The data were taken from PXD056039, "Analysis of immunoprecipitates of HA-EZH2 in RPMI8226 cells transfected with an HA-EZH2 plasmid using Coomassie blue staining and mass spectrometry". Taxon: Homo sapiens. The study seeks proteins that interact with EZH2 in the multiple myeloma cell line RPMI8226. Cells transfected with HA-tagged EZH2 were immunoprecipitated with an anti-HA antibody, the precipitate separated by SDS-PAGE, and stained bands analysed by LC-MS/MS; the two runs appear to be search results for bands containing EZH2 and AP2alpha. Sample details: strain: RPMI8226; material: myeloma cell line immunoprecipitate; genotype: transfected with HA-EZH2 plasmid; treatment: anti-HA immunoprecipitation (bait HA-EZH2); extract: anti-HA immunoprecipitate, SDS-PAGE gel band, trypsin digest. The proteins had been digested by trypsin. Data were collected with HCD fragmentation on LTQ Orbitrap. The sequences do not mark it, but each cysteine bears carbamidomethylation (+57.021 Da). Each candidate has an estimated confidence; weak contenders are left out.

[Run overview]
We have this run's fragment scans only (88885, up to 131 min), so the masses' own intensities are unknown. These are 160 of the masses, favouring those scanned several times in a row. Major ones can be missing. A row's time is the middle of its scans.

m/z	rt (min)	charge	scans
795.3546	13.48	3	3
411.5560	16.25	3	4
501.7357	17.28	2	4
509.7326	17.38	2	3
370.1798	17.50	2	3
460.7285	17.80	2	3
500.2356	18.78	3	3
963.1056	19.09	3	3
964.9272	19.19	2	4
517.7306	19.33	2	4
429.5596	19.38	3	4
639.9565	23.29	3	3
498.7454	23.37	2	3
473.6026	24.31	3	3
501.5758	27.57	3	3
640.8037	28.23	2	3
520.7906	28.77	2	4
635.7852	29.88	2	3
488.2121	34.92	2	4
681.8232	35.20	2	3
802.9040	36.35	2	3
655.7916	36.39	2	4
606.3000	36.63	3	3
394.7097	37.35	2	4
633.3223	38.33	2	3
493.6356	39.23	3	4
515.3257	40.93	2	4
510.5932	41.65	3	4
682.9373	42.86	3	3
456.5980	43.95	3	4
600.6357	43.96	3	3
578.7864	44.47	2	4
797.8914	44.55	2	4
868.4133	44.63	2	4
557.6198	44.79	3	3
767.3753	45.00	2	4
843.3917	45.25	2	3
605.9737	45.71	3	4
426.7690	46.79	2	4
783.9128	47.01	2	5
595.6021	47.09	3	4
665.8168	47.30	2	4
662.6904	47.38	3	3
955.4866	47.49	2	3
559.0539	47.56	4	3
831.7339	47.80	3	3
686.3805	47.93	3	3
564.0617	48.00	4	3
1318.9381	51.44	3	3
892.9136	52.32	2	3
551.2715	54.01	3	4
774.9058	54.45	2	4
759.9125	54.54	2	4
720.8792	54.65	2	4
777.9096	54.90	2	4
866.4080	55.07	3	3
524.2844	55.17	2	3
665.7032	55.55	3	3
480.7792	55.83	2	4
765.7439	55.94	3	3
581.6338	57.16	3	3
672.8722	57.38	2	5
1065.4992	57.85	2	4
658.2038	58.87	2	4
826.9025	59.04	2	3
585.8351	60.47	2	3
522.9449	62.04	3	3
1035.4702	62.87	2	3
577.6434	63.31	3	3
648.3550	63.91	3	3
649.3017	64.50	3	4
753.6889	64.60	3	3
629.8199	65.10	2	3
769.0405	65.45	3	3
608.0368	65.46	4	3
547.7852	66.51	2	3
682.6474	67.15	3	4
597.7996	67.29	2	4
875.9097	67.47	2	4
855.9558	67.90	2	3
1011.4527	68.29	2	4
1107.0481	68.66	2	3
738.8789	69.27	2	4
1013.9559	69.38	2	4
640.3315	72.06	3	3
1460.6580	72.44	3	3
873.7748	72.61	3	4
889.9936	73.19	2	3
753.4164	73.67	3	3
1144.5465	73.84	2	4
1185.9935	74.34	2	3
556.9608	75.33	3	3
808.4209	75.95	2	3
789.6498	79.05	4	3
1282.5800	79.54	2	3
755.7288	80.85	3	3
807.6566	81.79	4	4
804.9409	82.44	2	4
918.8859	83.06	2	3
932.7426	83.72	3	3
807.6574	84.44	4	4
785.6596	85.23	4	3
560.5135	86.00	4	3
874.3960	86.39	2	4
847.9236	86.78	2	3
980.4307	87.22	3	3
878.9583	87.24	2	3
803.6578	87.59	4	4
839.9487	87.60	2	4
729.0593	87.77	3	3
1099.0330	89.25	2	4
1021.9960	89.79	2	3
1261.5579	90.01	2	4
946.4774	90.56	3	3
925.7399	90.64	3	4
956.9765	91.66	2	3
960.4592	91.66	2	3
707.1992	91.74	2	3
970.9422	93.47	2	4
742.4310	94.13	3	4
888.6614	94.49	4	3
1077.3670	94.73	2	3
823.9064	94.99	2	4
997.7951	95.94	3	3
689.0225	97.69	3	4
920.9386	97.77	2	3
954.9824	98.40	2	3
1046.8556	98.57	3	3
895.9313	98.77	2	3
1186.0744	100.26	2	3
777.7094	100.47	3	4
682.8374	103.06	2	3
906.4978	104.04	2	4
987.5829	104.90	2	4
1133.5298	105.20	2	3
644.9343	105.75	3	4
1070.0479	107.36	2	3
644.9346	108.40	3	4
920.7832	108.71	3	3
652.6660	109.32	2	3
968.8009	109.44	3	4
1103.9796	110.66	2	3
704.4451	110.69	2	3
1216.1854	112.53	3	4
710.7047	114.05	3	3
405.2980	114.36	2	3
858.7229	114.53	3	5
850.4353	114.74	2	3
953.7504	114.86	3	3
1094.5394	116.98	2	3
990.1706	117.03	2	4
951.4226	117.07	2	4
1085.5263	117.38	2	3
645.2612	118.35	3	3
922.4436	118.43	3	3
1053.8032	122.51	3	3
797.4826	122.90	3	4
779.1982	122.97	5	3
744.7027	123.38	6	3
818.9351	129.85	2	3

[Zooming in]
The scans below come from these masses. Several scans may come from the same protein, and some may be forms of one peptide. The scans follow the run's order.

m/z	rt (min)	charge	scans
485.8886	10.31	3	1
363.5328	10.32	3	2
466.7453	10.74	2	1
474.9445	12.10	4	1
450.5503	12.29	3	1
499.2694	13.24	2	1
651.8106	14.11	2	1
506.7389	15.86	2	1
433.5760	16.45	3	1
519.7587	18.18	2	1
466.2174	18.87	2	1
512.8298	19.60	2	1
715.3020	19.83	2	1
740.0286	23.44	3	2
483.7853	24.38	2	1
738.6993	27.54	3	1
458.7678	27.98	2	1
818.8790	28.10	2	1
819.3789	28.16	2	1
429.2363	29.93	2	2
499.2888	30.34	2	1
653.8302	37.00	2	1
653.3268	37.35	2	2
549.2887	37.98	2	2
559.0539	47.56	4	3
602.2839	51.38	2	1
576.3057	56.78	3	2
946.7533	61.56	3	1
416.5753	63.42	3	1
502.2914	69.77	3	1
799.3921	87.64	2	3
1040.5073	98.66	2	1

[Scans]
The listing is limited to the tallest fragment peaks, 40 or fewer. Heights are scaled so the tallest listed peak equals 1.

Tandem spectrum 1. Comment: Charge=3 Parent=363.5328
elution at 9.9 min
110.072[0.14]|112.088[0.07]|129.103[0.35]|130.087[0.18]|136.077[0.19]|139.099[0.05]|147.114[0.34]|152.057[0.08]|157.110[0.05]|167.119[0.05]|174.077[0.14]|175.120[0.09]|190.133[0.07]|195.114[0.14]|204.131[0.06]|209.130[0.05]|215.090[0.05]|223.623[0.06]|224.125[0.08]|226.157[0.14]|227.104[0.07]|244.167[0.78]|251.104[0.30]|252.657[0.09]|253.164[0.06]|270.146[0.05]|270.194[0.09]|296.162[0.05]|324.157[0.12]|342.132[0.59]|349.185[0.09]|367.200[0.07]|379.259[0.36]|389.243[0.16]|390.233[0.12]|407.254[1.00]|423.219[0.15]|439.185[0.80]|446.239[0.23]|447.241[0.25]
Peak assignments: 147.114 [y1 +K] | 244.167 [y2 +P] | 270.194 [b2 +RL] | 407.254 [b3 +H] | 204.131 [b3++] | 252.657 [b4++ +P] | 423.219 [b7++ +PED] | 129.103 [y1-H2O] | 130.087 [y1-NH3] | 226.157 [y2-H2O] | 253.164 [b2-NH3] | 389.243 [b3-H2O] | 379.259 [a3] | 167.119 [internal PP-CO] | 195.114 [internal PP] | 227.104 [internal PE] | 324.157 [internal PPE] | 342.132 [internal PED] | 439.185 [internal PPED] | 110.072 [immonium H] | 112.088 [immonium R-NH3]
Leading candidate: RLHPPEDPK [high, 99%]
Source protein: Zinc finger protein DPF3 (DPF3, Q92784)

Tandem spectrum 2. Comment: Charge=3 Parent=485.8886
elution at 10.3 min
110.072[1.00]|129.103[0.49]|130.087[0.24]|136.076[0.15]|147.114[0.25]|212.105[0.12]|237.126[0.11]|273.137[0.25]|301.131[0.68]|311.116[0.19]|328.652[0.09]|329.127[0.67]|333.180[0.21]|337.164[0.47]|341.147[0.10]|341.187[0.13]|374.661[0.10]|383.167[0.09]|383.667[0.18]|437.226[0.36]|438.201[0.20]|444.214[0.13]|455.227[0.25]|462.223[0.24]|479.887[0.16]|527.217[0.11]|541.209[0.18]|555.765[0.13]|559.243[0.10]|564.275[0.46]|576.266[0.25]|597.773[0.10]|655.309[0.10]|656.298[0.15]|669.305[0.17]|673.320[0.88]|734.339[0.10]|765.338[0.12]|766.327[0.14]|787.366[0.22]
Peak assignments: 147.114 [y1 +K] | 333.180 [y3 +GE] | 462.223 [y4 +E] | 576.266 [y5 +N] | 673.320 [y6 +P] | 337.164 [y6++] | 787.366 [y7 +N] | 564.275 [y10++ +PDK] | 329.127 [b2 +(fo)-YH] | 541.209 [b4 +PD] | 669.305 [b5 +K] | 129.103 [y1-H2O] | 130.087 [y1-NH3] | 444.214 [y4-H2O] | 559.243 [y5-NH3] | 655.309 [y6-H2O] | 656.298 [y6-NH3] | 328.652 [y6-NH3++] | 555.765 [y10-NH3++] | 311.116 [b2-H2O] | 765.338 [b6-H2O] | 766.327 [b6-NH3] | 383.667 [b6-NH3++] | 301.131 [a2] | 479.887 [parent-H2O+++] | 212.105 [internal NP] | 341.147 [internal PNE] | 341.187 [internal PDK] | 455.227 [internal PDKN] | 527.217 [internal PNEGE] | 110.072 [immonium H] | 136.076 [immonium Y]
Leading candidate: (fo)-YHPDKNPNEGEK [fairly high, 90%]
Source protein: DnaJ homolog subfamily A member 1 (DNAJA1, P31689)

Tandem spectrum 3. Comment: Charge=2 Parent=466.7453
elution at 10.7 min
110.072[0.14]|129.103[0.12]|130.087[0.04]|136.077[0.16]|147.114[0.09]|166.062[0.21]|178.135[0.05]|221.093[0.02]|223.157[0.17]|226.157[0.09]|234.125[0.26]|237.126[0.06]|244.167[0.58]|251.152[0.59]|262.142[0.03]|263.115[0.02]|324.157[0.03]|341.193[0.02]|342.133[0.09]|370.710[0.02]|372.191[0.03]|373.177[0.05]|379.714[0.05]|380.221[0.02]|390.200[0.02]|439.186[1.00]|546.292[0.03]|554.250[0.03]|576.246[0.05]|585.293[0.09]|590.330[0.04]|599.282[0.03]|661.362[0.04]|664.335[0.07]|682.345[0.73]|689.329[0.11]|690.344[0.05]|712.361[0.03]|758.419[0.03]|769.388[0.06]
Against scan 1, this peptide measures about 156.10 Da lighter. Recurring here: scan 1's y1 and y2. Moved by the same mass: that scan's b3 to 251.152 (b2 here).
Peak assignments: 147.114 [y1 +K] | 244.167 [y2 +P] | 585.293 [y5 +PED] | 682.345 [y6 +P] | 251.152 [b2 +LH] | 689.329 [b6] | 129.103 [y1-H2O] | 130.087 [y1-NH3] | 226.157 [y2-H2O] | 664.335 [y6-H2O] | 223.157 [a2] | 324.157 [internal PPE] | 342.133 [internal PED] | 439.186 [internal PPED] | 110.072 [immonium H]
Leading candidate: LHPPEDPK [high, 99%]
Source protein: Zinc finger protein DPF3 (DPF3, Q92784)

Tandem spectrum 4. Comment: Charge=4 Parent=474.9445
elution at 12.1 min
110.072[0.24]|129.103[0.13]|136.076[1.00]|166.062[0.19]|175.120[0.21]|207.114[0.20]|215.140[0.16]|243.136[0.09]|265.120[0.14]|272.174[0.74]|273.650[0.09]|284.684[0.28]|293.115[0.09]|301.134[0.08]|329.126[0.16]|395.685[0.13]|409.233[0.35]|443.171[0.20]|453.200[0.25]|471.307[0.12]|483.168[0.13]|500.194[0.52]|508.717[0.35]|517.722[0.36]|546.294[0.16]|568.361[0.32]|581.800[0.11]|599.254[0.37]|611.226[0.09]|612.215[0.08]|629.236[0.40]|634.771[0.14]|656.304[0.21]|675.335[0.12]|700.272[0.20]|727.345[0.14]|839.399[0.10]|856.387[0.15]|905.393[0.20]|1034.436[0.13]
Peak assignments: 175.120 [y1 +R] | 272.174 [y2 +P] | 409.233 [y3 +H] | 546.294 [y4 +H] | 273.650 [y4++] | 675.335 [y5 +E] | 395.685 [y6++ +D] | 905.393 [y7 +D] | 453.200 [y7++] | 1034.436 [y8 +E] | 517.722 [y8++] | 599.254 [y9++ +Y] | 634.771 [y10++ +A] | 166.062 [b1 +(fo)-H] | 329.126 [b2 +Y] | 443.171 [b3 +N] | 500.194 [b4 +G] | 629.236 [b5 +E] | 700.272 [b6 +A] | 508.717 [y8-H2O++] | 483.168 [b4-NH3] | 611.226 [b5-H2O] | 612.215 [b5-NH3] | 301.134 [a2] | 265.120 [internal YE-CO] | 293.115 [internal YE] | 110.072 [immonium H] | 136.076 [immonium Y]
Leading candidate: (fo)-HYNGEAYEDDEHHPR [fairly high, 90%]
Source protein: DnaJ homolog subfamily A member 1 (DNAJA1, P31689)

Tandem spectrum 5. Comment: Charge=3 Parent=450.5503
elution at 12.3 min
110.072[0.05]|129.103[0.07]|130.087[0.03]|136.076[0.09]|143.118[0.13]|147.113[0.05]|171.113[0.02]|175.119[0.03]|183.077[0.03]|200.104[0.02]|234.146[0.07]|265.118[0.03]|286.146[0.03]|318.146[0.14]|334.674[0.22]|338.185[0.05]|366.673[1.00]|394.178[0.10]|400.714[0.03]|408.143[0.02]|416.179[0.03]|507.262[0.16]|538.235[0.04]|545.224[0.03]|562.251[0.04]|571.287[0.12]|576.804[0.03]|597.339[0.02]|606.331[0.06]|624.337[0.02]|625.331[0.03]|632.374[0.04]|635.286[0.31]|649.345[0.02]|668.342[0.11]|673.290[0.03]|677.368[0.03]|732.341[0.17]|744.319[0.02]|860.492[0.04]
Peak assignments: 147.113 [y1 +K] | 234.146 [y2 +S] | 394.178 [y3 +C] | 507.262 [y4 +L] | 606.331 [y5 +V] | 677.368 [y6 +A] | 416.179 [b4] | 545.224 [b5 +E] | 744.319 [b7 +QA] | 129.103 [y1-H2O] | 130.087 [y1-NH3]
Leading candidate: GDKDEQAVLCSK [high, 99%]
Source protein: Sister chromatid cohesion protein DCC1 (DSCC1, Q9BVC3)

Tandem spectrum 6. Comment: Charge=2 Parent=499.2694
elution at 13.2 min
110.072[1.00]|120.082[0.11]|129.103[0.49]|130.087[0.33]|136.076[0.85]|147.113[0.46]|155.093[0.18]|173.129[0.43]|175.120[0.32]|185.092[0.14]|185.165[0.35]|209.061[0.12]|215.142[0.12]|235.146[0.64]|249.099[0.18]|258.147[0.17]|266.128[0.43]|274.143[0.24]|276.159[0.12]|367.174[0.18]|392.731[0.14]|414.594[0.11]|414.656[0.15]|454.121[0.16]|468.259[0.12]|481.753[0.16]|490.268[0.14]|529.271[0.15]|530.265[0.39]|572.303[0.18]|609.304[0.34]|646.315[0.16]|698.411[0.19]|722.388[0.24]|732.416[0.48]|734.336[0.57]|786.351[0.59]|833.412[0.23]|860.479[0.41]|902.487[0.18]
Peak assignments: 147.113 [y1 +K] | 276.159 [y2 +E] | 732.416 [y6] | 860.479 [y7 +Q] | 266.128 [b2 +HQ] | 367.174 [b3 +T] | 609.304 [b5 +LE] | 722.388 [b6 +L] | 129.103 [y1-H2O] | 130.087 [y1-NH3] | 258.147 [y2-H2O] | 249.099 [b2-NH3] | 833.412 [b7-H2O] | 490.268 [parent-H2O++] | 110.072 [immonium H]
Leading candidate: HQTLELEK [high, 99%]
Source protein: Homeobox protein Hox-C10 (HOXC10, Q9NYD6) (or a close relative)

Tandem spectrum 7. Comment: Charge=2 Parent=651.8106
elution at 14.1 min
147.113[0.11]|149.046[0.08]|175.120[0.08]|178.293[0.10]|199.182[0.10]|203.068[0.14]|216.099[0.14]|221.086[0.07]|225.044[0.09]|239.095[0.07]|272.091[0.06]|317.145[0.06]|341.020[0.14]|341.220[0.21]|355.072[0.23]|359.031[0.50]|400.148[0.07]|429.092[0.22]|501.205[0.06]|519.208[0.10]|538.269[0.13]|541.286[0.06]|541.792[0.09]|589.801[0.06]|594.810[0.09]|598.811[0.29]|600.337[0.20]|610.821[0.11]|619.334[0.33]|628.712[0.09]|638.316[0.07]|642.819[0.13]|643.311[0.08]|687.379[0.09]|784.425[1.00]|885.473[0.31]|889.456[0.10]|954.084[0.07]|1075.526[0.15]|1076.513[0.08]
Peak assignments: 147.113 [y1 +K] | 600.337 [y5] | 687.379 [y6 +S] | 784.425 [y7 +P] | 885.473 [y8 +T] | 203.068 [b2 +SD] | 519.208 [b5 +SQT] | 272.091 [b3-H2O] | 400.148 [b4-H2O] | 501.205 [b5-H2O] | 642.819 [parent-H2O++] | 643.311 [parent-NH3++] | 317.145 [internal SQT] | 638.316 [internal PSPNEI]
Leading candidate: SDSQTPSPNEIK [high, 99%]
Source protein: Homeobox protein Hox-C10 (HOXC10, Q9NYD6)

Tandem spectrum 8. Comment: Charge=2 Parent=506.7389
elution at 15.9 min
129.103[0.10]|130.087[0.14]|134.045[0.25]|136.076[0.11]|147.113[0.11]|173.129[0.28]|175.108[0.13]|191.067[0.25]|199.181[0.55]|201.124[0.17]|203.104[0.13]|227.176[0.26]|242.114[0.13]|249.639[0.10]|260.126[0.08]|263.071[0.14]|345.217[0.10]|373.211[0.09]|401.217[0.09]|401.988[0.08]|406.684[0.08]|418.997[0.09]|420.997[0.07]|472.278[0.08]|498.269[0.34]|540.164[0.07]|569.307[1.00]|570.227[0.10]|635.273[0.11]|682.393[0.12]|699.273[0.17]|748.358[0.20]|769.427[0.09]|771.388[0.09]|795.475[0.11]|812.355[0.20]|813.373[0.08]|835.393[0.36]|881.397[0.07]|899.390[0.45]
Peak assignments: 147.113 [y1 +K] | 570.227 [y4 +M(ox)M(ox)E] | 699.273 [y5 +E] | 812.355 [y6 +L] | 406.684 [y6++] | 899.390 [y7 +S] | 201.124 [b2 +IS] | 129.103 [y1-H2O] | 130.087 [y1-NH3] | 635.273 [y5-CH4SO] | 748.358 [y6-CH4SO] | 835.393 [y7-CH4SO] | 173.129 [a2]
Leading candidate: ISLEM(ox)M(ox)EK [high, 99%]
Source protein: Methenyltetrahydrofolate synthase domain-containing protein (MTHFSD, Q2M296)

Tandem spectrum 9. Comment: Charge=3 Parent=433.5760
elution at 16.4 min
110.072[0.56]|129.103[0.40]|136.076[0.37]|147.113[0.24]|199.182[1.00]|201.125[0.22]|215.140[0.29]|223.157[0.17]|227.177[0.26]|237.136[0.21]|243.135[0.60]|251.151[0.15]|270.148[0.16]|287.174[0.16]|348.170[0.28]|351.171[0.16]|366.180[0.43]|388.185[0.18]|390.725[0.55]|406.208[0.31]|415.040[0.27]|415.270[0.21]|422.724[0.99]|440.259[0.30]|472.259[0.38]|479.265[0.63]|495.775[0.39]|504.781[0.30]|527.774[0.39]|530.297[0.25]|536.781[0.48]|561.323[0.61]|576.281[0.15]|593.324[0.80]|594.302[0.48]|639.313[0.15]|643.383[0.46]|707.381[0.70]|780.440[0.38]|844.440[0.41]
Peak assignments: 147.113 [y1 +K] | 351.171 [y3 +GM(ox)] | 479.265 [y4 +K] | 594.302 [y5 +D] | 707.381 [y6 +I] | 844.440 [y7 +H] | 422.724 [y7++] | 472.259 [y8++ +V] | 536.781 [y9++ +E] | 593.324 [y10++ +L] | 227.177 [b2 +IL] | 129.103 [y1-H2O] | 287.174 [y3-CH4SO] | 415.270 [y4-CH4SO] | 530.297 [y5-CH4SO] | 576.281 [y5-H2O] | 643.383 [y6-CH4SO] | 780.440 [y7-CH4SO] | 390.725 [y7-CH4SO++] | 440.259 [y8-CH4SO++] | 504.781 [y9-CH4SO++] | 527.774 [y9-H2O++] | 561.323 [y10-CH4SO++] | 199.182 [a2] | 215.140 [internal LE-CO] | 223.157 [internal HI-CO] | 237.136 [internal VH] | 243.135 [internal LE] | 251.151 [internal HI] | 348.170 [internal EVH-H2O] | 366.180 [internal EVH] | 110.072 [immonium H]
Leading candidate: ILEVHIDKGM(ox)K [high, 99%]
Source protein: DnaJ homolog subfamily A member 1 (DNAJA1, P31689)

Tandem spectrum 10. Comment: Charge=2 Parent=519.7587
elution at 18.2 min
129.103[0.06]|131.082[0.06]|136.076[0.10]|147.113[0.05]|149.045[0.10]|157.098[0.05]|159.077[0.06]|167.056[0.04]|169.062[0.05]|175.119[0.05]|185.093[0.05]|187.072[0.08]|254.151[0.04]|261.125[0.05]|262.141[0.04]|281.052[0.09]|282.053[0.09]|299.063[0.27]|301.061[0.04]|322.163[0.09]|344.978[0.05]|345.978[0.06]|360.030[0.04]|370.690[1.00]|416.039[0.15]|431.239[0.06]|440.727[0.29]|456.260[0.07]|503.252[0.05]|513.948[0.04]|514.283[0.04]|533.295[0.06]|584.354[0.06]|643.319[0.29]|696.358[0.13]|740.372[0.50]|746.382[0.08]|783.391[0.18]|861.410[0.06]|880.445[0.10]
Peak assignments: 147.113 [y1 +K] | 262.141 [y2 +D] | 533.295 [y5 +SAL] | 696.358 [y6 +Y] | 783.391 [y7 +S] | 880.445 [y8 +P] | 440.727 [y8++] | 159.077 [b2 +AS] | 129.103 [y1-H2O] | 131.082 [a2] | 136.076 [immonium Y]
Leading candidate: ASPSYSALDK [high, 99%]
Source protein: Homeobox protein Hox-C10 (HOXC10, Q9NYD6)

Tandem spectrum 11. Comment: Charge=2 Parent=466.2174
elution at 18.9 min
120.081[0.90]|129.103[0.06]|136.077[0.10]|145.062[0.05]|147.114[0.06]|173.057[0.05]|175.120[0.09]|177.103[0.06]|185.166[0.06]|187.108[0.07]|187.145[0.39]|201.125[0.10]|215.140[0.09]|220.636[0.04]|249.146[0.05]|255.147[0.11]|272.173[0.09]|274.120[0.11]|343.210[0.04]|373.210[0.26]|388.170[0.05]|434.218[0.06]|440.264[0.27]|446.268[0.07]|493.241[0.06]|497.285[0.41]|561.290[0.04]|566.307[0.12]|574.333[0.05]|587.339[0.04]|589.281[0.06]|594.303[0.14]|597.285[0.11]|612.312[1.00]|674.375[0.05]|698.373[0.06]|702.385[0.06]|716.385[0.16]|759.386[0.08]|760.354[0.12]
Peak assignments: 175.120 [y1 +R] | 272.173 [y2 +P] | 343.210 [y3 +A] | 440.264 [y4 +P] | 220.636 [y4++] | 497.285 [y5 +G] | 249.146 [y5++] | 612.312 [y6 +S(fo)] | 759.386 [y7 +F] | 173.057 [b2 +DG] | 255.147 [y2-NH3] | 594.303 [y6-H2O] | 145.062 [a2] | 120.081 [immonium F]
Leading candidate: DGFS(fo)GPAPR [fairly high, 90%]

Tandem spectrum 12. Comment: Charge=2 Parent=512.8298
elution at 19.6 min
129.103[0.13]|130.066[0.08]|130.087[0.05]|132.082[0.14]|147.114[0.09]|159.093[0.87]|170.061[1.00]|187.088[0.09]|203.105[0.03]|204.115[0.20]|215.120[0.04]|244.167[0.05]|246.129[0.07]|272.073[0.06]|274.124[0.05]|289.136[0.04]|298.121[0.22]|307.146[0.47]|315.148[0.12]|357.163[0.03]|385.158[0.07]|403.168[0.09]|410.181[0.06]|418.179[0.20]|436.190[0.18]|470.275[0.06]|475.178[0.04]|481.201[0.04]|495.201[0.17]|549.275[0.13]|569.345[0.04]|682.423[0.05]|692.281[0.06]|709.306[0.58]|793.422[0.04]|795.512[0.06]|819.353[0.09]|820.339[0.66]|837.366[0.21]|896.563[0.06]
Peak assignments: 470.275 [y4] | 569.345 [y5 +V] | 682.423 [y6 +L] | 795.512 [y7 +L] | 896.563 [y8 +T]
Leading candidate: KTLLVPTPR [fairly high, 90%]
Source protein: Methenyltetrahydrofolate synthase domain-containing protein (MTHFSD, Q2M296)
Likely interfering peptide: WQCIECK/2 at m/z 512.22, with 147.114 [y1] | 307.146 [y2] | 315.148 [b2] | 436.190 [y3] | 475.178 [b3] | 549.275 [y4] | 709.306 [y5] | 837.366 [y6]

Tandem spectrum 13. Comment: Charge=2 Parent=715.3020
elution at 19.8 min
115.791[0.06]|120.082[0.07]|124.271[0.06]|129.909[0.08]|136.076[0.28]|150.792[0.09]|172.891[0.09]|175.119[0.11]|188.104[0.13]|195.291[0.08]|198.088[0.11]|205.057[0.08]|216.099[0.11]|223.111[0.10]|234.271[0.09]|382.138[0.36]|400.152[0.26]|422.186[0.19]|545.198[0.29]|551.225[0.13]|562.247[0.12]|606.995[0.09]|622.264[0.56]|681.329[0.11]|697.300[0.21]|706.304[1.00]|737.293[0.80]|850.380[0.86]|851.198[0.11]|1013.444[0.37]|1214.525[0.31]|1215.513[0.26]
Peak assignments: 175.119 [y1 +R] | 422.186 [y3 +CS] | 551.225 [y4 +E] | 622.264 [y5 +A] | 737.293 [y6 +D] | 850.380 [y7 +L] | 1013.444 [y8 +Y] | 1214.525 [y11 +GGS] | 216.099 [b2 +QS] | 198.088 [b2-H2O] | 400.152 [b5-NH3] | 188.104 [a2] | 706.304 [parent-H2O++] | 136.076 [immonium Y]
Leading candidate: QSGGSYLDAECSR [high, 99%]
Source protein: U11/U12 small nuclear ribonucleoprotein 48 kDa protein (SNRNP48, Q6IEG0)

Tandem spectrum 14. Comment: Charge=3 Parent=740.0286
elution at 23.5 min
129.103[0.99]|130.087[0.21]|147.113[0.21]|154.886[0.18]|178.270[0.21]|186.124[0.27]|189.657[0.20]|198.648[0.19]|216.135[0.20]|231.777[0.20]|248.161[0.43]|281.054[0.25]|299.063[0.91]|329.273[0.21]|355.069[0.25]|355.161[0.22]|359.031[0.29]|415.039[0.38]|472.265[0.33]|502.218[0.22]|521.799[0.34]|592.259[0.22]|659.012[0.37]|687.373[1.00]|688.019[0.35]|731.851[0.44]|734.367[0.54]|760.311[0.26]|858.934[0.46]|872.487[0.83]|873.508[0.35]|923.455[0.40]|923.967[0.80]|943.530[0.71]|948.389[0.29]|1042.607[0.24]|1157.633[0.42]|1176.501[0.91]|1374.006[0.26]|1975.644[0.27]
Peak assignments: 147.113 [y1 +K] | 248.161 [y2 +T] | 687.373 [y6] | 872.487 [y8 +GK] | 943.530 [y9 +A] | 472.265 [y9++] | 1042.607 [y10 +V] | 521.799 [y10++] | 1157.633 [y11 +D] | 858.934 [y16++] | 923.455 [y17++ +E] | 502.218 [b4] | 760.311 [b6 +EE] | 948.389 [b8 +TS] | 1176.501 [b10 +ID] | 129.103 [y1-H2O] | 130.087 [y1-NH3] | 355.161 [b3-H2O] | 734.367 [parent-NH3+++] | 186.124 [internal GK]
Leading candidate: ES(fo)KEEETSIDVAGKPNEVTK [low, 45%]; else (fo)-ESKEEETSIDVAGKPNEVTK [low, 40%]
Source protein: Monocarboxylate transporter 1 (SLC16A1, P53985)

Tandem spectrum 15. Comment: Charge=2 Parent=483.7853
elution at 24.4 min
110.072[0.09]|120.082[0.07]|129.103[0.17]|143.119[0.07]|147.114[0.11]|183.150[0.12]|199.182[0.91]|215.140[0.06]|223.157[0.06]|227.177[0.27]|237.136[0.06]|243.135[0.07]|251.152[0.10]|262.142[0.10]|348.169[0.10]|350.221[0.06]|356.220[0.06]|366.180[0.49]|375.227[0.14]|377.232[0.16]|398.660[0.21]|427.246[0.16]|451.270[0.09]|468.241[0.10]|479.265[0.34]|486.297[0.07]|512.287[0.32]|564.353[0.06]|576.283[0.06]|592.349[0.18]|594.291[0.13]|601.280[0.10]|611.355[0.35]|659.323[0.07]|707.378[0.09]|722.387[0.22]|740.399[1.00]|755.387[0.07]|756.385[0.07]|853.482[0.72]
Against scan 9, this peptide measures about 332.15 Da lighter. Shared peaks include that scan's b2 and y1. Shifted by that mass, divided by the ion's charge: scan 9's y6 to 375.227 (y3 here), y7 to 512.287 (y4 here), y10++ to 427.246 (y7++ here).
Peak assignments: 147.114 [y1 +K] | 262.142 [y2 +D] | 375.227 [y3 +I] | 512.287 [y4 +H] | 611.355 [y5 +V] | 740.399 [y6 +E] | 853.482 [y7 +L] | 427.246 [y7++] | 227.177 [b2 +IL] | 356.220 [b3 +E] | 592.349 [b5 +VH] | 129.103 [y1-H2O] | 722.387 [y6-H2O] | 199.182 [a2] | 564.353 [a5] | 215.140 [internal LE-CO] | 223.157 [internal HI-CO] | 237.136 [internal VH] | 243.135 [internal LE] | 251.152 [internal HI] | 348.169 [internal EVH-H2O] | 350.221 [internal VHI] | 366.180 [internal EVH] | 479.265 [internal LEVH] | 110.072 [immonium H]
Leading candidate: ILEVHIDK [high, 99%]
Source protein: DnaJ homolog subfamily A member 1 (DNAJA1, P31689)

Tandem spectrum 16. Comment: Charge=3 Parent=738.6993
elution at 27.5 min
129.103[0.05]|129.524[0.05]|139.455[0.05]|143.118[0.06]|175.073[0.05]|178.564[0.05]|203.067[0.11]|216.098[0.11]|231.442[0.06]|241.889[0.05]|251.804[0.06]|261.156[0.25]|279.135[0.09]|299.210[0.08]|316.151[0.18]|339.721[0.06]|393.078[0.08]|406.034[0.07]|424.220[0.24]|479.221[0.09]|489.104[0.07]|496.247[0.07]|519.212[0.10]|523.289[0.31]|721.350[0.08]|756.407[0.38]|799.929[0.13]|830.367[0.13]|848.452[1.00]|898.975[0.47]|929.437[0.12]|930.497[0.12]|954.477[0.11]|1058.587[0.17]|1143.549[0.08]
Relative to scan 7, this peptide measures about 911.47 Da heavier. The peaks in common include scan 7's b2 and b5. Moved by the same mass: that scan's y1 to 1058.587 (y10 here).
Peak assignments: 930.497 [y9] | 1058.587 [y10 +K] | 756.407 [y14++] | 799.929 [y15++ +S] | 848.452 [y16++ +P] | 898.975 [y17++ +T] | 203.067 [b2 +SD] | 519.212 [b5 +SQT] | 129.103 [y1-H2O] | 175.073 [a2] | 216.098 [internal SQ]
Leading candidate: SDSQTPSPNEIKTEQSLAGPK [fairly high, 90%]
Source protein: Homeobox protein Hox-C10 (HOXC10, Q9NYD6)

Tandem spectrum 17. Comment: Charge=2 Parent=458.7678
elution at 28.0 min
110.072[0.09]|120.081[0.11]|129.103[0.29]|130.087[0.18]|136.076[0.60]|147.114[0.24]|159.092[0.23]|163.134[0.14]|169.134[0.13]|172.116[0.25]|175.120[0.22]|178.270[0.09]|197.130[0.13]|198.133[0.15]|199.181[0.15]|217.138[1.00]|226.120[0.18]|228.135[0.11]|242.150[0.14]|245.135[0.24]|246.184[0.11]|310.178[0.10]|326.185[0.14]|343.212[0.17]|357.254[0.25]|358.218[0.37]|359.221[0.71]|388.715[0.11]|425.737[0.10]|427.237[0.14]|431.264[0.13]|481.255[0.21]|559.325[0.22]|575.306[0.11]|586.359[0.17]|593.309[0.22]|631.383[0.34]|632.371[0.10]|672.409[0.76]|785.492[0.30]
Peak assignments: 147.114 [y1 +K] | 246.184 [y2 +V] | 431.264 [y4 +NA] | 559.325 [y5 +Q] | 672.409 [y6 +L] | 785.492 [y7 +L] | 245.135 [b2 +ML] | 358.218 [b3 +L] | 129.103 [y1-H2O] | 130.087 [y1-NH3] | 217.138 [a2]
Leading candidate: MLLQNAVK [high, 99%]
Source protein: Sister chromatid cohesion protein DCC1 (DSCC1, Q9BVC3)

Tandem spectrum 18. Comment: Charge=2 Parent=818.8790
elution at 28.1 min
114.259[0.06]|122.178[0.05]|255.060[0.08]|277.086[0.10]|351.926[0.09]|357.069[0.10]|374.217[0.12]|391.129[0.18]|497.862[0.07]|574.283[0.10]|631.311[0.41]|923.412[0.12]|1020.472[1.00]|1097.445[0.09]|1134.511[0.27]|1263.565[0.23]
Peak assignments: 574.283 [y5] | 631.311 [y6 +G] | 923.412 [y8 +YE] | 1020.472 [y9 +P] | 1134.511 [y10 +N] | 1263.565 [y11 +E] | 374.217 [b3 +LLM(ox)] | 277.086 [internal M(ox)E] | 391.129 [internal M(ox)EN]
Leading candidate: LLM(ox)ENPYEGPDSQK [fairly high, 90%]
Source protein: Sister chromatid cohesion protein DCC1 (DSCC1, Q9BVC3)

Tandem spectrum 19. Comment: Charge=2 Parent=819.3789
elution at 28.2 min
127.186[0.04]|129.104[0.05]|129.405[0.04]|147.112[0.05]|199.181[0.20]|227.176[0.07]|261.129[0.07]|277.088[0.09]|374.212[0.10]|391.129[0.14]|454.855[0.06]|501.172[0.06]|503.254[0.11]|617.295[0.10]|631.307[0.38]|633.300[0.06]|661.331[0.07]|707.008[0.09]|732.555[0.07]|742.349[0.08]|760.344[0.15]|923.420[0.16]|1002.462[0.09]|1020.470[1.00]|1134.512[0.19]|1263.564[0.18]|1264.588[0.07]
Peak assignments: 147.112 [y1 +K] | 631.307 [y6] | 760.344 [y7 +E] | 923.420 [y8 +Y] | 1020.470 [y9 +P] | 1134.512 [y10 +N] | 1263.564 [y11 +E] | 227.176 [b2 +LL] | 374.212 [b3 +M(ox)] | 503.254 [b4 +E] | 617.295 [b5 +N] | 129.104 [y1-H2O] | 742.349 [y7-H2O] | 1002.462 [y9-H2O] | 199.181 [a2] | 261.129 [internal LM(ox)] | 277.088 [internal M(ox)E] | 391.129 [internal M(ox)EN]
Leading candidate: LLM(ox)ENPYEGPDSQK picked at isotope +1 [high, 99%]
Source protein: Sister chromatid cohesion protein DCC1 (DSCC1, Q9BVC3)

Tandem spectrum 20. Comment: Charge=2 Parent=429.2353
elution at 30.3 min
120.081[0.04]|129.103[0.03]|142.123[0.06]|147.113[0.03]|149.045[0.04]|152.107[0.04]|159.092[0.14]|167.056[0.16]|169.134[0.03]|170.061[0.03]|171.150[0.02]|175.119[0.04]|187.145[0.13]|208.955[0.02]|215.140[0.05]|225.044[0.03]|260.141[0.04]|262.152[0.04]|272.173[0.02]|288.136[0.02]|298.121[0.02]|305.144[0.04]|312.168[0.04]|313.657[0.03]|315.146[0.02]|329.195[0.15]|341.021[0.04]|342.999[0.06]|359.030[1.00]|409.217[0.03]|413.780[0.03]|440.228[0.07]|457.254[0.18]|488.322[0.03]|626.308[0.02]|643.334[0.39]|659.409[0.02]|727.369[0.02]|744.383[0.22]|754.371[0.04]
Peak assignments: 175.119 [y1 +R] | 272.173 [y2 +P] | 329.195 [y3 +G] | 457.254 [y4 +Q] | 643.334 [y5 +W] | 744.383 [y6 +T] | 215.140 [b2 +LT] | 312.168 [y3-NH3] | 440.228 [y4-NH3] | 626.308 [y5-NH3] | 313.657 [y5-NH3++] | 187.145 [a2] | 260.141 [internal TW-CO] | 288.136 [internal TW] | 315.146 [internal WQ] | 159.092 [immonium W]
Leading candidate: LTWQGPR [high, 99%]
Source protein: Methenyltetrahydrofolate synthase domain-containing protein (MTHFSD, Q2M296)

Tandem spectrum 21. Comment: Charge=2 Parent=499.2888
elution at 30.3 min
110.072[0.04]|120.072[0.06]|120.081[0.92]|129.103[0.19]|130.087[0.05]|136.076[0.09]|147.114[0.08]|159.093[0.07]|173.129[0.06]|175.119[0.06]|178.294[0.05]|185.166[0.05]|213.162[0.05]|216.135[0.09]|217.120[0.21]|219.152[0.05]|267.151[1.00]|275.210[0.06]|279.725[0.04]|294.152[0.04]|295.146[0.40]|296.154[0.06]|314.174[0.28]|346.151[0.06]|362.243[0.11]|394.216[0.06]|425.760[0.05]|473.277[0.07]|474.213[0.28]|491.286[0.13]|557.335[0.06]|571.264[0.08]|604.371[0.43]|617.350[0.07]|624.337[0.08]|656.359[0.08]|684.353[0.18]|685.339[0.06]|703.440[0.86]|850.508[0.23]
Peak assignments: 147.114 [y1 +K] | 275.210 [y2 +K] | 362.243 [y3 +S] | 491.286 [y4 +E] | 604.371 [y5 +L] | 703.440 [y6 +V] | 850.508 [y7 +F] | 425.760 [y7++] | 295.146 [b2 +FF] | 394.216 [b3 +V] | 129.103 [y1-H2O] | 130.087 [y1-NH3] | 473.277 [y4-H2O] | 267.151 [a2] | 185.166 [internal VL-CO] | 213.162 [internal VL] | 216.135 [internal SK] | 120.081 [immonium F]
Leading candidate: FFVLESKK [high, 99%]
Source protein: a variant or close relative of Methenyltetrahydrofolate synthase domain-containing protein (MTHFSD, Q2M296)

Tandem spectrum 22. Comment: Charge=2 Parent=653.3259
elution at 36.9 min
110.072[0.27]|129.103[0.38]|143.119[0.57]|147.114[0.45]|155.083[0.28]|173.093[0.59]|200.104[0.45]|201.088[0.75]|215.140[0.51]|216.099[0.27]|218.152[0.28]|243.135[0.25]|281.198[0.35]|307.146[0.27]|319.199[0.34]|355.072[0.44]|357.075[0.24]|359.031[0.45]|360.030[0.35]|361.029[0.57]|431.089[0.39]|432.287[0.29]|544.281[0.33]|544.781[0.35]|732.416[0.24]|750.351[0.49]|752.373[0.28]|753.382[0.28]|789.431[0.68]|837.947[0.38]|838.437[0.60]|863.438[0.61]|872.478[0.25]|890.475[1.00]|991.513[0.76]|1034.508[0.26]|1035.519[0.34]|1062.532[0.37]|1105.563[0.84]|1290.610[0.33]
Peak assignments: 147.114 [y1 +K] | 218.152 [y2 +A] | 319.199 [y3 +T] | 432.287 [y4 +L] | 732.416 [y6 +NW] | 789.431 [y7 +G] | 890.475 [y8 +T] | 991.513 [y9 +T] | 1105.563 [y10 +N] | 201.088 [b2 +AE] | 129.103 [y1-H2O] | 872.478 [y8-H2O] | 544.281 [y10-H2O++] | 544.781 [y10-NH3++] | 173.093 [a2] | 215.140 [internal LT] | 216.099 [internal NT]
Leading candidate: AENTTGNWLTAK [high, 99%]
Source protein: Homeobox protein Hox-C10 (HOXC10, Q9NYD6)

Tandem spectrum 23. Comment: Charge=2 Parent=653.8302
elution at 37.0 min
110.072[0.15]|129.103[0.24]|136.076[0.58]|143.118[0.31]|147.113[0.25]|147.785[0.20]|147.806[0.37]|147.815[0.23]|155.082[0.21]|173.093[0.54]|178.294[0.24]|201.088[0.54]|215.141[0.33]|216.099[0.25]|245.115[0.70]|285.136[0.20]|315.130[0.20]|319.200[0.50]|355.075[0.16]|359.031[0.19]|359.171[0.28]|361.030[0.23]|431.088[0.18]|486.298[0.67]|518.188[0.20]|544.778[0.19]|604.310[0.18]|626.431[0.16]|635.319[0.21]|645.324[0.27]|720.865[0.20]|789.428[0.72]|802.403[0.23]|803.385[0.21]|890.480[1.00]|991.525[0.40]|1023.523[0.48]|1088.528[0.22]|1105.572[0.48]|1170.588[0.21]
Peak assignments: 147.113 [y1 +K] | 319.200 [y3 +TA] | 789.428 [y7] | 890.480 [y8 +T] | 991.525 [y9 +T] | 1105.572 [y10 +N] | 201.088 [b2 +AE] | 315.130 [b3 +N] | 129.103 [y1-H2O] | 1088.528 [y10-NH3] | 544.778 [y10-NH3++] | 173.093 [a2]
Leading candidate: AENTTGNWLTAK picked at isotope +1 [fairly high, 90%]
Source protein: Homeobox protein Hox-C10 (HOXC10, Q9NYD6)

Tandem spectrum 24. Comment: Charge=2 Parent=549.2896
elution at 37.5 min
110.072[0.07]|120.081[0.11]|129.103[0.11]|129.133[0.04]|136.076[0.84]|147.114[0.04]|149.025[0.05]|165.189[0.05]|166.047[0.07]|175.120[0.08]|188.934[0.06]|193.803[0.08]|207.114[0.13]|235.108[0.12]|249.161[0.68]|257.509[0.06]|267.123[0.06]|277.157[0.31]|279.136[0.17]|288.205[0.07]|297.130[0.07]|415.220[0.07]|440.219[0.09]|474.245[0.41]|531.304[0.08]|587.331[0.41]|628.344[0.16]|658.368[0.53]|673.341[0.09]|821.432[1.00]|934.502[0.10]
Peak assignments: 175.120 [y1 +R] | 474.245 [y4 +GQN] | 587.331 [y5 +L] | 658.368 [y6 +A] | 821.432 [y7 +Y] | 277.157 [b2 +YL] | 440.219 [b3 +Y] | 249.161 [a2] | 207.114 [internal YA-CO] | 235.108 [internal YA] | 136.076 [immonium Y]
Leading candidate: YLYALGQNR [high, 99%]
Source protein: Hydroxylysine kinase (HYKK, A2RU49)

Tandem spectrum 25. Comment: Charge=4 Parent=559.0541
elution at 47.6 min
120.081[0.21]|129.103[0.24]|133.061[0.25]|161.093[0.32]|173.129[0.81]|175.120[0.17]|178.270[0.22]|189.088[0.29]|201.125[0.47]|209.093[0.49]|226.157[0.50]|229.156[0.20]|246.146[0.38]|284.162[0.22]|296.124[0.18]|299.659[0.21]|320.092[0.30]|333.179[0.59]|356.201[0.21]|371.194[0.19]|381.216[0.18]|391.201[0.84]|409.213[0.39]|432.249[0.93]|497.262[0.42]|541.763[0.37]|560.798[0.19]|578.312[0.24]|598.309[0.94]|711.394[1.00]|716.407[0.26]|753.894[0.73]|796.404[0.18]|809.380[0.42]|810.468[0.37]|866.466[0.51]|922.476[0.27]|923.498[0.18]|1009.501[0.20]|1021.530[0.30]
Peak assignments: 175.120 [y1 +R] | 497.262 [y4 +GQH] | 598.309 [y5 +T] | 299.659 [y5++] | 711.394 [y6 +I] | 356.201 [y6++] | 810.468 [y7 +V] | 753.894 [y14++] | 866.466 [y16++ +PK] | 189.088 [b2 +TS] | 284.162 [b3-H2O] | 371.194 [b4-H2O] | 1021.530 [b20-NH3++] | 161.093 [a2] | 173.129 [internal SI-CO] | 201.125 [internal SI] | 226.157 [internal PK]
Leading candidate: TSISIPKPGQDGEIVITGQHR [fairly high, 90%]
Source protein: Isoform 2 of Activating signal cointegrator 1 complex subunit 1 (ASCC1, Q8N9N2-2) (or a close relative)

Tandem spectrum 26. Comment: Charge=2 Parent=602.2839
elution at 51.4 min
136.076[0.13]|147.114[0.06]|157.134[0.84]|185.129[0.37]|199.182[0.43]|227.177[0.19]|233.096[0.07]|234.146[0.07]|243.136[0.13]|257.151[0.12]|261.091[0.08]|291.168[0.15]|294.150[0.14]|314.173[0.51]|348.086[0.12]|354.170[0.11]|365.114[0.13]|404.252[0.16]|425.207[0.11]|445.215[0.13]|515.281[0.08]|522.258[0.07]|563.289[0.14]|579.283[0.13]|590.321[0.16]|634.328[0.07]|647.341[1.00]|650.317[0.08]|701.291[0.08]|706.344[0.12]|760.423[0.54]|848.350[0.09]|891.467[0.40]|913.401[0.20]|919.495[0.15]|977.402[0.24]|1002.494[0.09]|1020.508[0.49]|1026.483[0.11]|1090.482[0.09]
Peak assignments: 147.114 [y1 +K] | 294.150 [y2 +M(ox)] | 701.291 [y5 +DYE] | 848.350 [y6 +F] | 977.402 [y7 +E] | 1090.482 [y8 +L] | 227.177 [b2 +IL] | 522.258 [y4-CH4SO] | 913.401 [y7-CH4SO] | 1026.483 [y8-CH4SO] | 199.182 [a2] | 136.076 [immonium Y]
Leading candidate: ILEFDYEM(ox)K [high, 99%]
Source protein: Sister chromatid cohesion protein DCC1 (DSCC1, Q9BVC3)
Likely interfering peptide: AIEMLGGELGSK/2 at m/z 602.82, with 185.129 [b2] | 234.146 [y2] | 291.168 [y3] | 314.173 [b3] | 404.252 [y4] | 445.215 [b4] | 590.321 [y6] | 647.341 [y7] | 760.423 [y8] | 891.467 [y9] | 1020.508 [y10]

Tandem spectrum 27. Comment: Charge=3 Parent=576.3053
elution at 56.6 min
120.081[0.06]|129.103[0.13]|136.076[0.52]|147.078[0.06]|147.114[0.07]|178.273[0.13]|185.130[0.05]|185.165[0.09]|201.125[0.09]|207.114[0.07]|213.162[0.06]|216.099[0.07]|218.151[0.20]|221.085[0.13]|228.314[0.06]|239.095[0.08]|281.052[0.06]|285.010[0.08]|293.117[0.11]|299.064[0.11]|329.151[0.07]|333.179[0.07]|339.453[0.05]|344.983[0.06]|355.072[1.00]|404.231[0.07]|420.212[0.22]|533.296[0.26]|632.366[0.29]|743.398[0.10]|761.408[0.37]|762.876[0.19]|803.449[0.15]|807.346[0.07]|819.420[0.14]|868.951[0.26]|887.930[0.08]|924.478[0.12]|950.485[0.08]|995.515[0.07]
Peak assignments: 147.114 [y1 +K] | 218.151 [y2 +A] | 333.179 [y3 +D] | 420.212 [y4 +S] | 533.296 [y5 +L] | 632.366 [y6 +V] | 761.408 [y7 +E] | 924.478 [y8 +Y] | 995.515 [y9 +A] | 404.231 [b3 +FKQ] | 803.449 [b7] | 129.103 [y1-H2O] | 201.125 [y2-NH3] | 743.398 [y7-H2O] | 185.165 [internal VL-CO] | 213.162 [internal VL] | 216.099 [internal SQ] | 293.117 [internal YE] | 120.081 [immonium F] | 136.076 [immonium Y]
Leading candidate: FKQISQAYEVLSDAK [high, 99%]
Source protein: DnaJ homolog subfamily A member 1 (DNAJA1, P31689)

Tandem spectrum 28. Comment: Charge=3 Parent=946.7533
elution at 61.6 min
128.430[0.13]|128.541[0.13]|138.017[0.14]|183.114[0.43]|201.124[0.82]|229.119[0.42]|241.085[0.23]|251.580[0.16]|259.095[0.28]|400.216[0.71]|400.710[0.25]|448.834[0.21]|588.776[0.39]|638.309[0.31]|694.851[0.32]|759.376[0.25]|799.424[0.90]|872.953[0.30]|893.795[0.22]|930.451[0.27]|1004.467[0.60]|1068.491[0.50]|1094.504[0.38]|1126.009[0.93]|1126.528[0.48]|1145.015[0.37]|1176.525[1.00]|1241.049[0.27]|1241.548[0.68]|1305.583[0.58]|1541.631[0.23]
Peak assignments: 799.424 [y6] | 400.216 [y6++] | 588.776 [y9++ +DFD] | 638.309 [y10++ +V] | 694.851 [y11++ +L] | 759.376 [y12++ +E] | 930.451 [y15++ +DQV] | 1068.491 [y17++ +EM(ox)] | 1126.009 [y18++ +D] | 1241.049 [y20++ +ET] | 1305.583 [y21++ +E] | 229.119 [b2 +EV] | 201.124 [a2] | 241.085 [internal EE-H2O] | 259.095 [internal EE] | 1241.548 [y20++ iso1]
Leading candidate: EVEETDEM(ox)DQVELVDFDPNQERR [fairly high, 90%]
Source protein: DnaJ homolog subfamily A member 1 (DNAJA1, P31689)

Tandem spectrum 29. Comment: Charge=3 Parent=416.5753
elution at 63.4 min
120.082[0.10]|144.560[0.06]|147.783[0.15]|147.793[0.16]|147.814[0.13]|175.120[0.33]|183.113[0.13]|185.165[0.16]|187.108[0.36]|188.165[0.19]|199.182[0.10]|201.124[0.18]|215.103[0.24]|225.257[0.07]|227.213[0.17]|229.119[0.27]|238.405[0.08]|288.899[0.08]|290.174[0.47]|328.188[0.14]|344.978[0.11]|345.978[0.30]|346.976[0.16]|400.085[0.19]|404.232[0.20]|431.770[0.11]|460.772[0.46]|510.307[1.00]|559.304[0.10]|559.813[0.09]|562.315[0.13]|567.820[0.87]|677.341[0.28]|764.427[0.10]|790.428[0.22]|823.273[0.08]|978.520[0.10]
Peak assignments: 175.120 [y1 +R] | 290.174 [y4++ +TFR] | 404.232 [y6++ +LD] | 460.772 [y7++ +L] | 510.307 [y8++ +V] | 567.820 [y9++ +D] | 229.119 [b2 +ID] | 328.188 [b3 +V] | 562.315 [y4-NH3] | 677.341 [y5-NH3] | 790.428 [y6-NH3] | 559.304 [y9-NH3++] | 201.124 [a2] | 187.108 [internal DV-CO] | 215.103 [internal DV] | 120.082 [immonium F]
Leading candidate: IDVLLDTFRR [high, 99%]
Source protein: Isoform 2 of Activating signal cointegrator 1 complex subunit 1 (ASCC1, Q8N9N2-2) (or a close relative)

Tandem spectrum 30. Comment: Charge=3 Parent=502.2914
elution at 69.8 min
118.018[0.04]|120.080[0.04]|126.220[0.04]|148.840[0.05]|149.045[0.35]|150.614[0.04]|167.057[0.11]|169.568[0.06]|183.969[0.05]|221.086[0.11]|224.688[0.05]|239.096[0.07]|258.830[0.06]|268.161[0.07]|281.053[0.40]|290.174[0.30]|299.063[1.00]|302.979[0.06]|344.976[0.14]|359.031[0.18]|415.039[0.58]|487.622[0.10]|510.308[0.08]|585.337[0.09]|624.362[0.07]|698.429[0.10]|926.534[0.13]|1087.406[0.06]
Against scan 29, this peptide measures about 257.15 Da heavier. Recurring here: scan 29's y4++ and y8++. Moved by the same mass: that scan's b3 to 585.337 (b5 here).
Peak assignments: 290.174 [y4++] | 510.308 [y8++] | 624.362 [y10++ +ID] | 585.337 [b5] | 698.429 [b6 +L] | 926.534 [b8 +LD] | 120.080 [immonium F]
Leading candidate: TRIDVLLDTFRR [fairly high, 90%]
Source protein: Isoform 2 of Activating signal cointegrator 1 complex subunit 1 (ASCC1, Q8N9N2-2) (or a close relative)

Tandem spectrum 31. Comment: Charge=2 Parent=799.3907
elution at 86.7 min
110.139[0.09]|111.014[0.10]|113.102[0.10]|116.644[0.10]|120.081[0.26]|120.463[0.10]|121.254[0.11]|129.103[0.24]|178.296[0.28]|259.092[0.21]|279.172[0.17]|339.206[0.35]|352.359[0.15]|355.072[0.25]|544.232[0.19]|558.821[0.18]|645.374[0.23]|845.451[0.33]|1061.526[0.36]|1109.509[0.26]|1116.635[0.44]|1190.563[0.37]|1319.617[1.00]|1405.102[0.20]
Peak assignments: none
Leading candidate: unidentified

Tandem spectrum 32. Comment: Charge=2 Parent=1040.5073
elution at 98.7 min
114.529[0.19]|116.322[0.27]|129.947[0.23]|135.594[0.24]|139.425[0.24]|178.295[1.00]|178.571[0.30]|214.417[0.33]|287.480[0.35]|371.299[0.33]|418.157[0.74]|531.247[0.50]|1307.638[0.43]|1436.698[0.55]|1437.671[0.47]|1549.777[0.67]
Peak assignments: 1307.638 [y12] | 1436.698 [y13 +E] | 1549.777 [y14 +I] | 418.157 [b4] | 531.247 [b5 +I]
Leading candidate: SDSQIIENDSDLFVDLAAK [low, 60%]
Source protein: U11/U12 small nuclear ribonucleoprotein 48 kDa protein (SNRNP48, Q6IEG0), if the peptide is right

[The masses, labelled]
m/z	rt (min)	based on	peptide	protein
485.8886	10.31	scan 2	(fo)-YHPDKNPNEGEK	DNAJA1
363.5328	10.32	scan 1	RLHPPEDPK	DPF3
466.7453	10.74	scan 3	LHPPEDPK	DPF3
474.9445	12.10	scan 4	(fo)-HYNGEAYEDDEHHPR	DNAJA1
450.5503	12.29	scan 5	GDKDEQAVLCSK	DSCC1
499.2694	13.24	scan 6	HQTLELEK	HOXC10 (or a close relative)
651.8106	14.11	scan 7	SDSQTPSPNEIK	HOXC10
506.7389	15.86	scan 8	ISLEM(ox)M(ox)EK	MTHFSD
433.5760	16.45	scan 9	ILEVHIDKGM(ox)K	DNAJA1
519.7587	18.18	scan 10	ASPSYSALDK	HOXC10
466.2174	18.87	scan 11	DGFS(fo)GPAPR	-
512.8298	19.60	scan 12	KTLLVPTPR	MTHFSD
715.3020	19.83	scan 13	QSGGSYLDAECSR	SNRNP48
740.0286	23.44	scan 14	ES(fo)KEEETSIDVAGKPNEVTK (site uncertain)	SLC16A1
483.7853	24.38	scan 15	ILEVHIDK	DNAJA1
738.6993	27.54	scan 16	SDSQTPSPNEIKTEQSLAGPK	HOXC10
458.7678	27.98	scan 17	MLLQNAVK	DSCC1
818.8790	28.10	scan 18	LLM(ox)ENPYEGPDSQK	DSCC1
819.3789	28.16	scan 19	LLM(ox)ENPYEGPDSQK picked at isotope +1	DSCC1
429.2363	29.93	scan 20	LTWQGPR	MTHFSD
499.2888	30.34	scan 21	FFVLESKK	a variant or close relative of MTHFSD
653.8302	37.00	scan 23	AENTTGNWLTAK picked at isotope +1	HOXC10
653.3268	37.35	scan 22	AENTTGNWLTAK	HOXC10
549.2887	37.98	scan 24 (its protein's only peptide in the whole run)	YLYALGQNR	HYKK (rests on one peptide)
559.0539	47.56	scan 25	TSISIPKPGQDGEIVITGQHR	ASCC1 (or a close relative)
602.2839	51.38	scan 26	ILEFDYEM(ox)K	DSCC1
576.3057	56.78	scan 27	FKQISQAYEVLSDAK	DNAJA1
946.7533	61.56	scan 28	EVEETDEM(ox)DQVELVDFDPNQERR	DNAJA1
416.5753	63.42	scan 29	IDVLLDTFRR	ASCC1 (or a close relative)
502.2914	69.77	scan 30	TRIDVLLDTFRR	ASCC1 (or a close relative)
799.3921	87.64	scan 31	not assigned	-
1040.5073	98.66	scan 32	SDSQIIENDSDLFVDLAAK (uncertain)	SNRNP48, if the peptide is right

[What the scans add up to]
- Scans 1 and 3: 2 peptides of Zinc finger protein DPF3 (DPF3, Q92784). These scans cover residues 84-92 of its 378 residues.
- Scans 2, 4, 9, 15, 27 and 28: 6 peptides of DnaJ homolog subfamily A member 1 (DNAJA1, P31689). These scans cover residues 33-59, 207-217, 351-373 and 375-389 of its 397 residues.
- Scans 5, 17, 18, 19 and 26: 4 peptides of Sister chromatid cohesion protein DCC1 (DSCC1, Q9BVC3). These scans cover residues 66-77, 141-154, 197-205 and 275-282 of its 393 residues.
- Scans 6, 7, 10, 16, 22 and 23: 5 peptides of Homeobox protein Hox-C10 (HOXC10, Q9NYD6). These scans cover residues 151-160, 204-224, 255-266 and 278-285 of its 342 residues. 1 of the peptides could also come from a close relative.
- Scans 8, 12, 20 and 21: 4 peptides of Methenyltetrahydrofolate synthase domain-containing protein (MTHFSD, Q2M296) or of its close relatives.
- Scans 25, 29 and 30: 3 peptides of Isoform 2 of Activating signal cointegrator 1 complex subunit 1 (ASCC1, Q8N9N2-2). These scans cover residues 90-110 and 118-129 of its 357 residues. Each could also come from a close relative.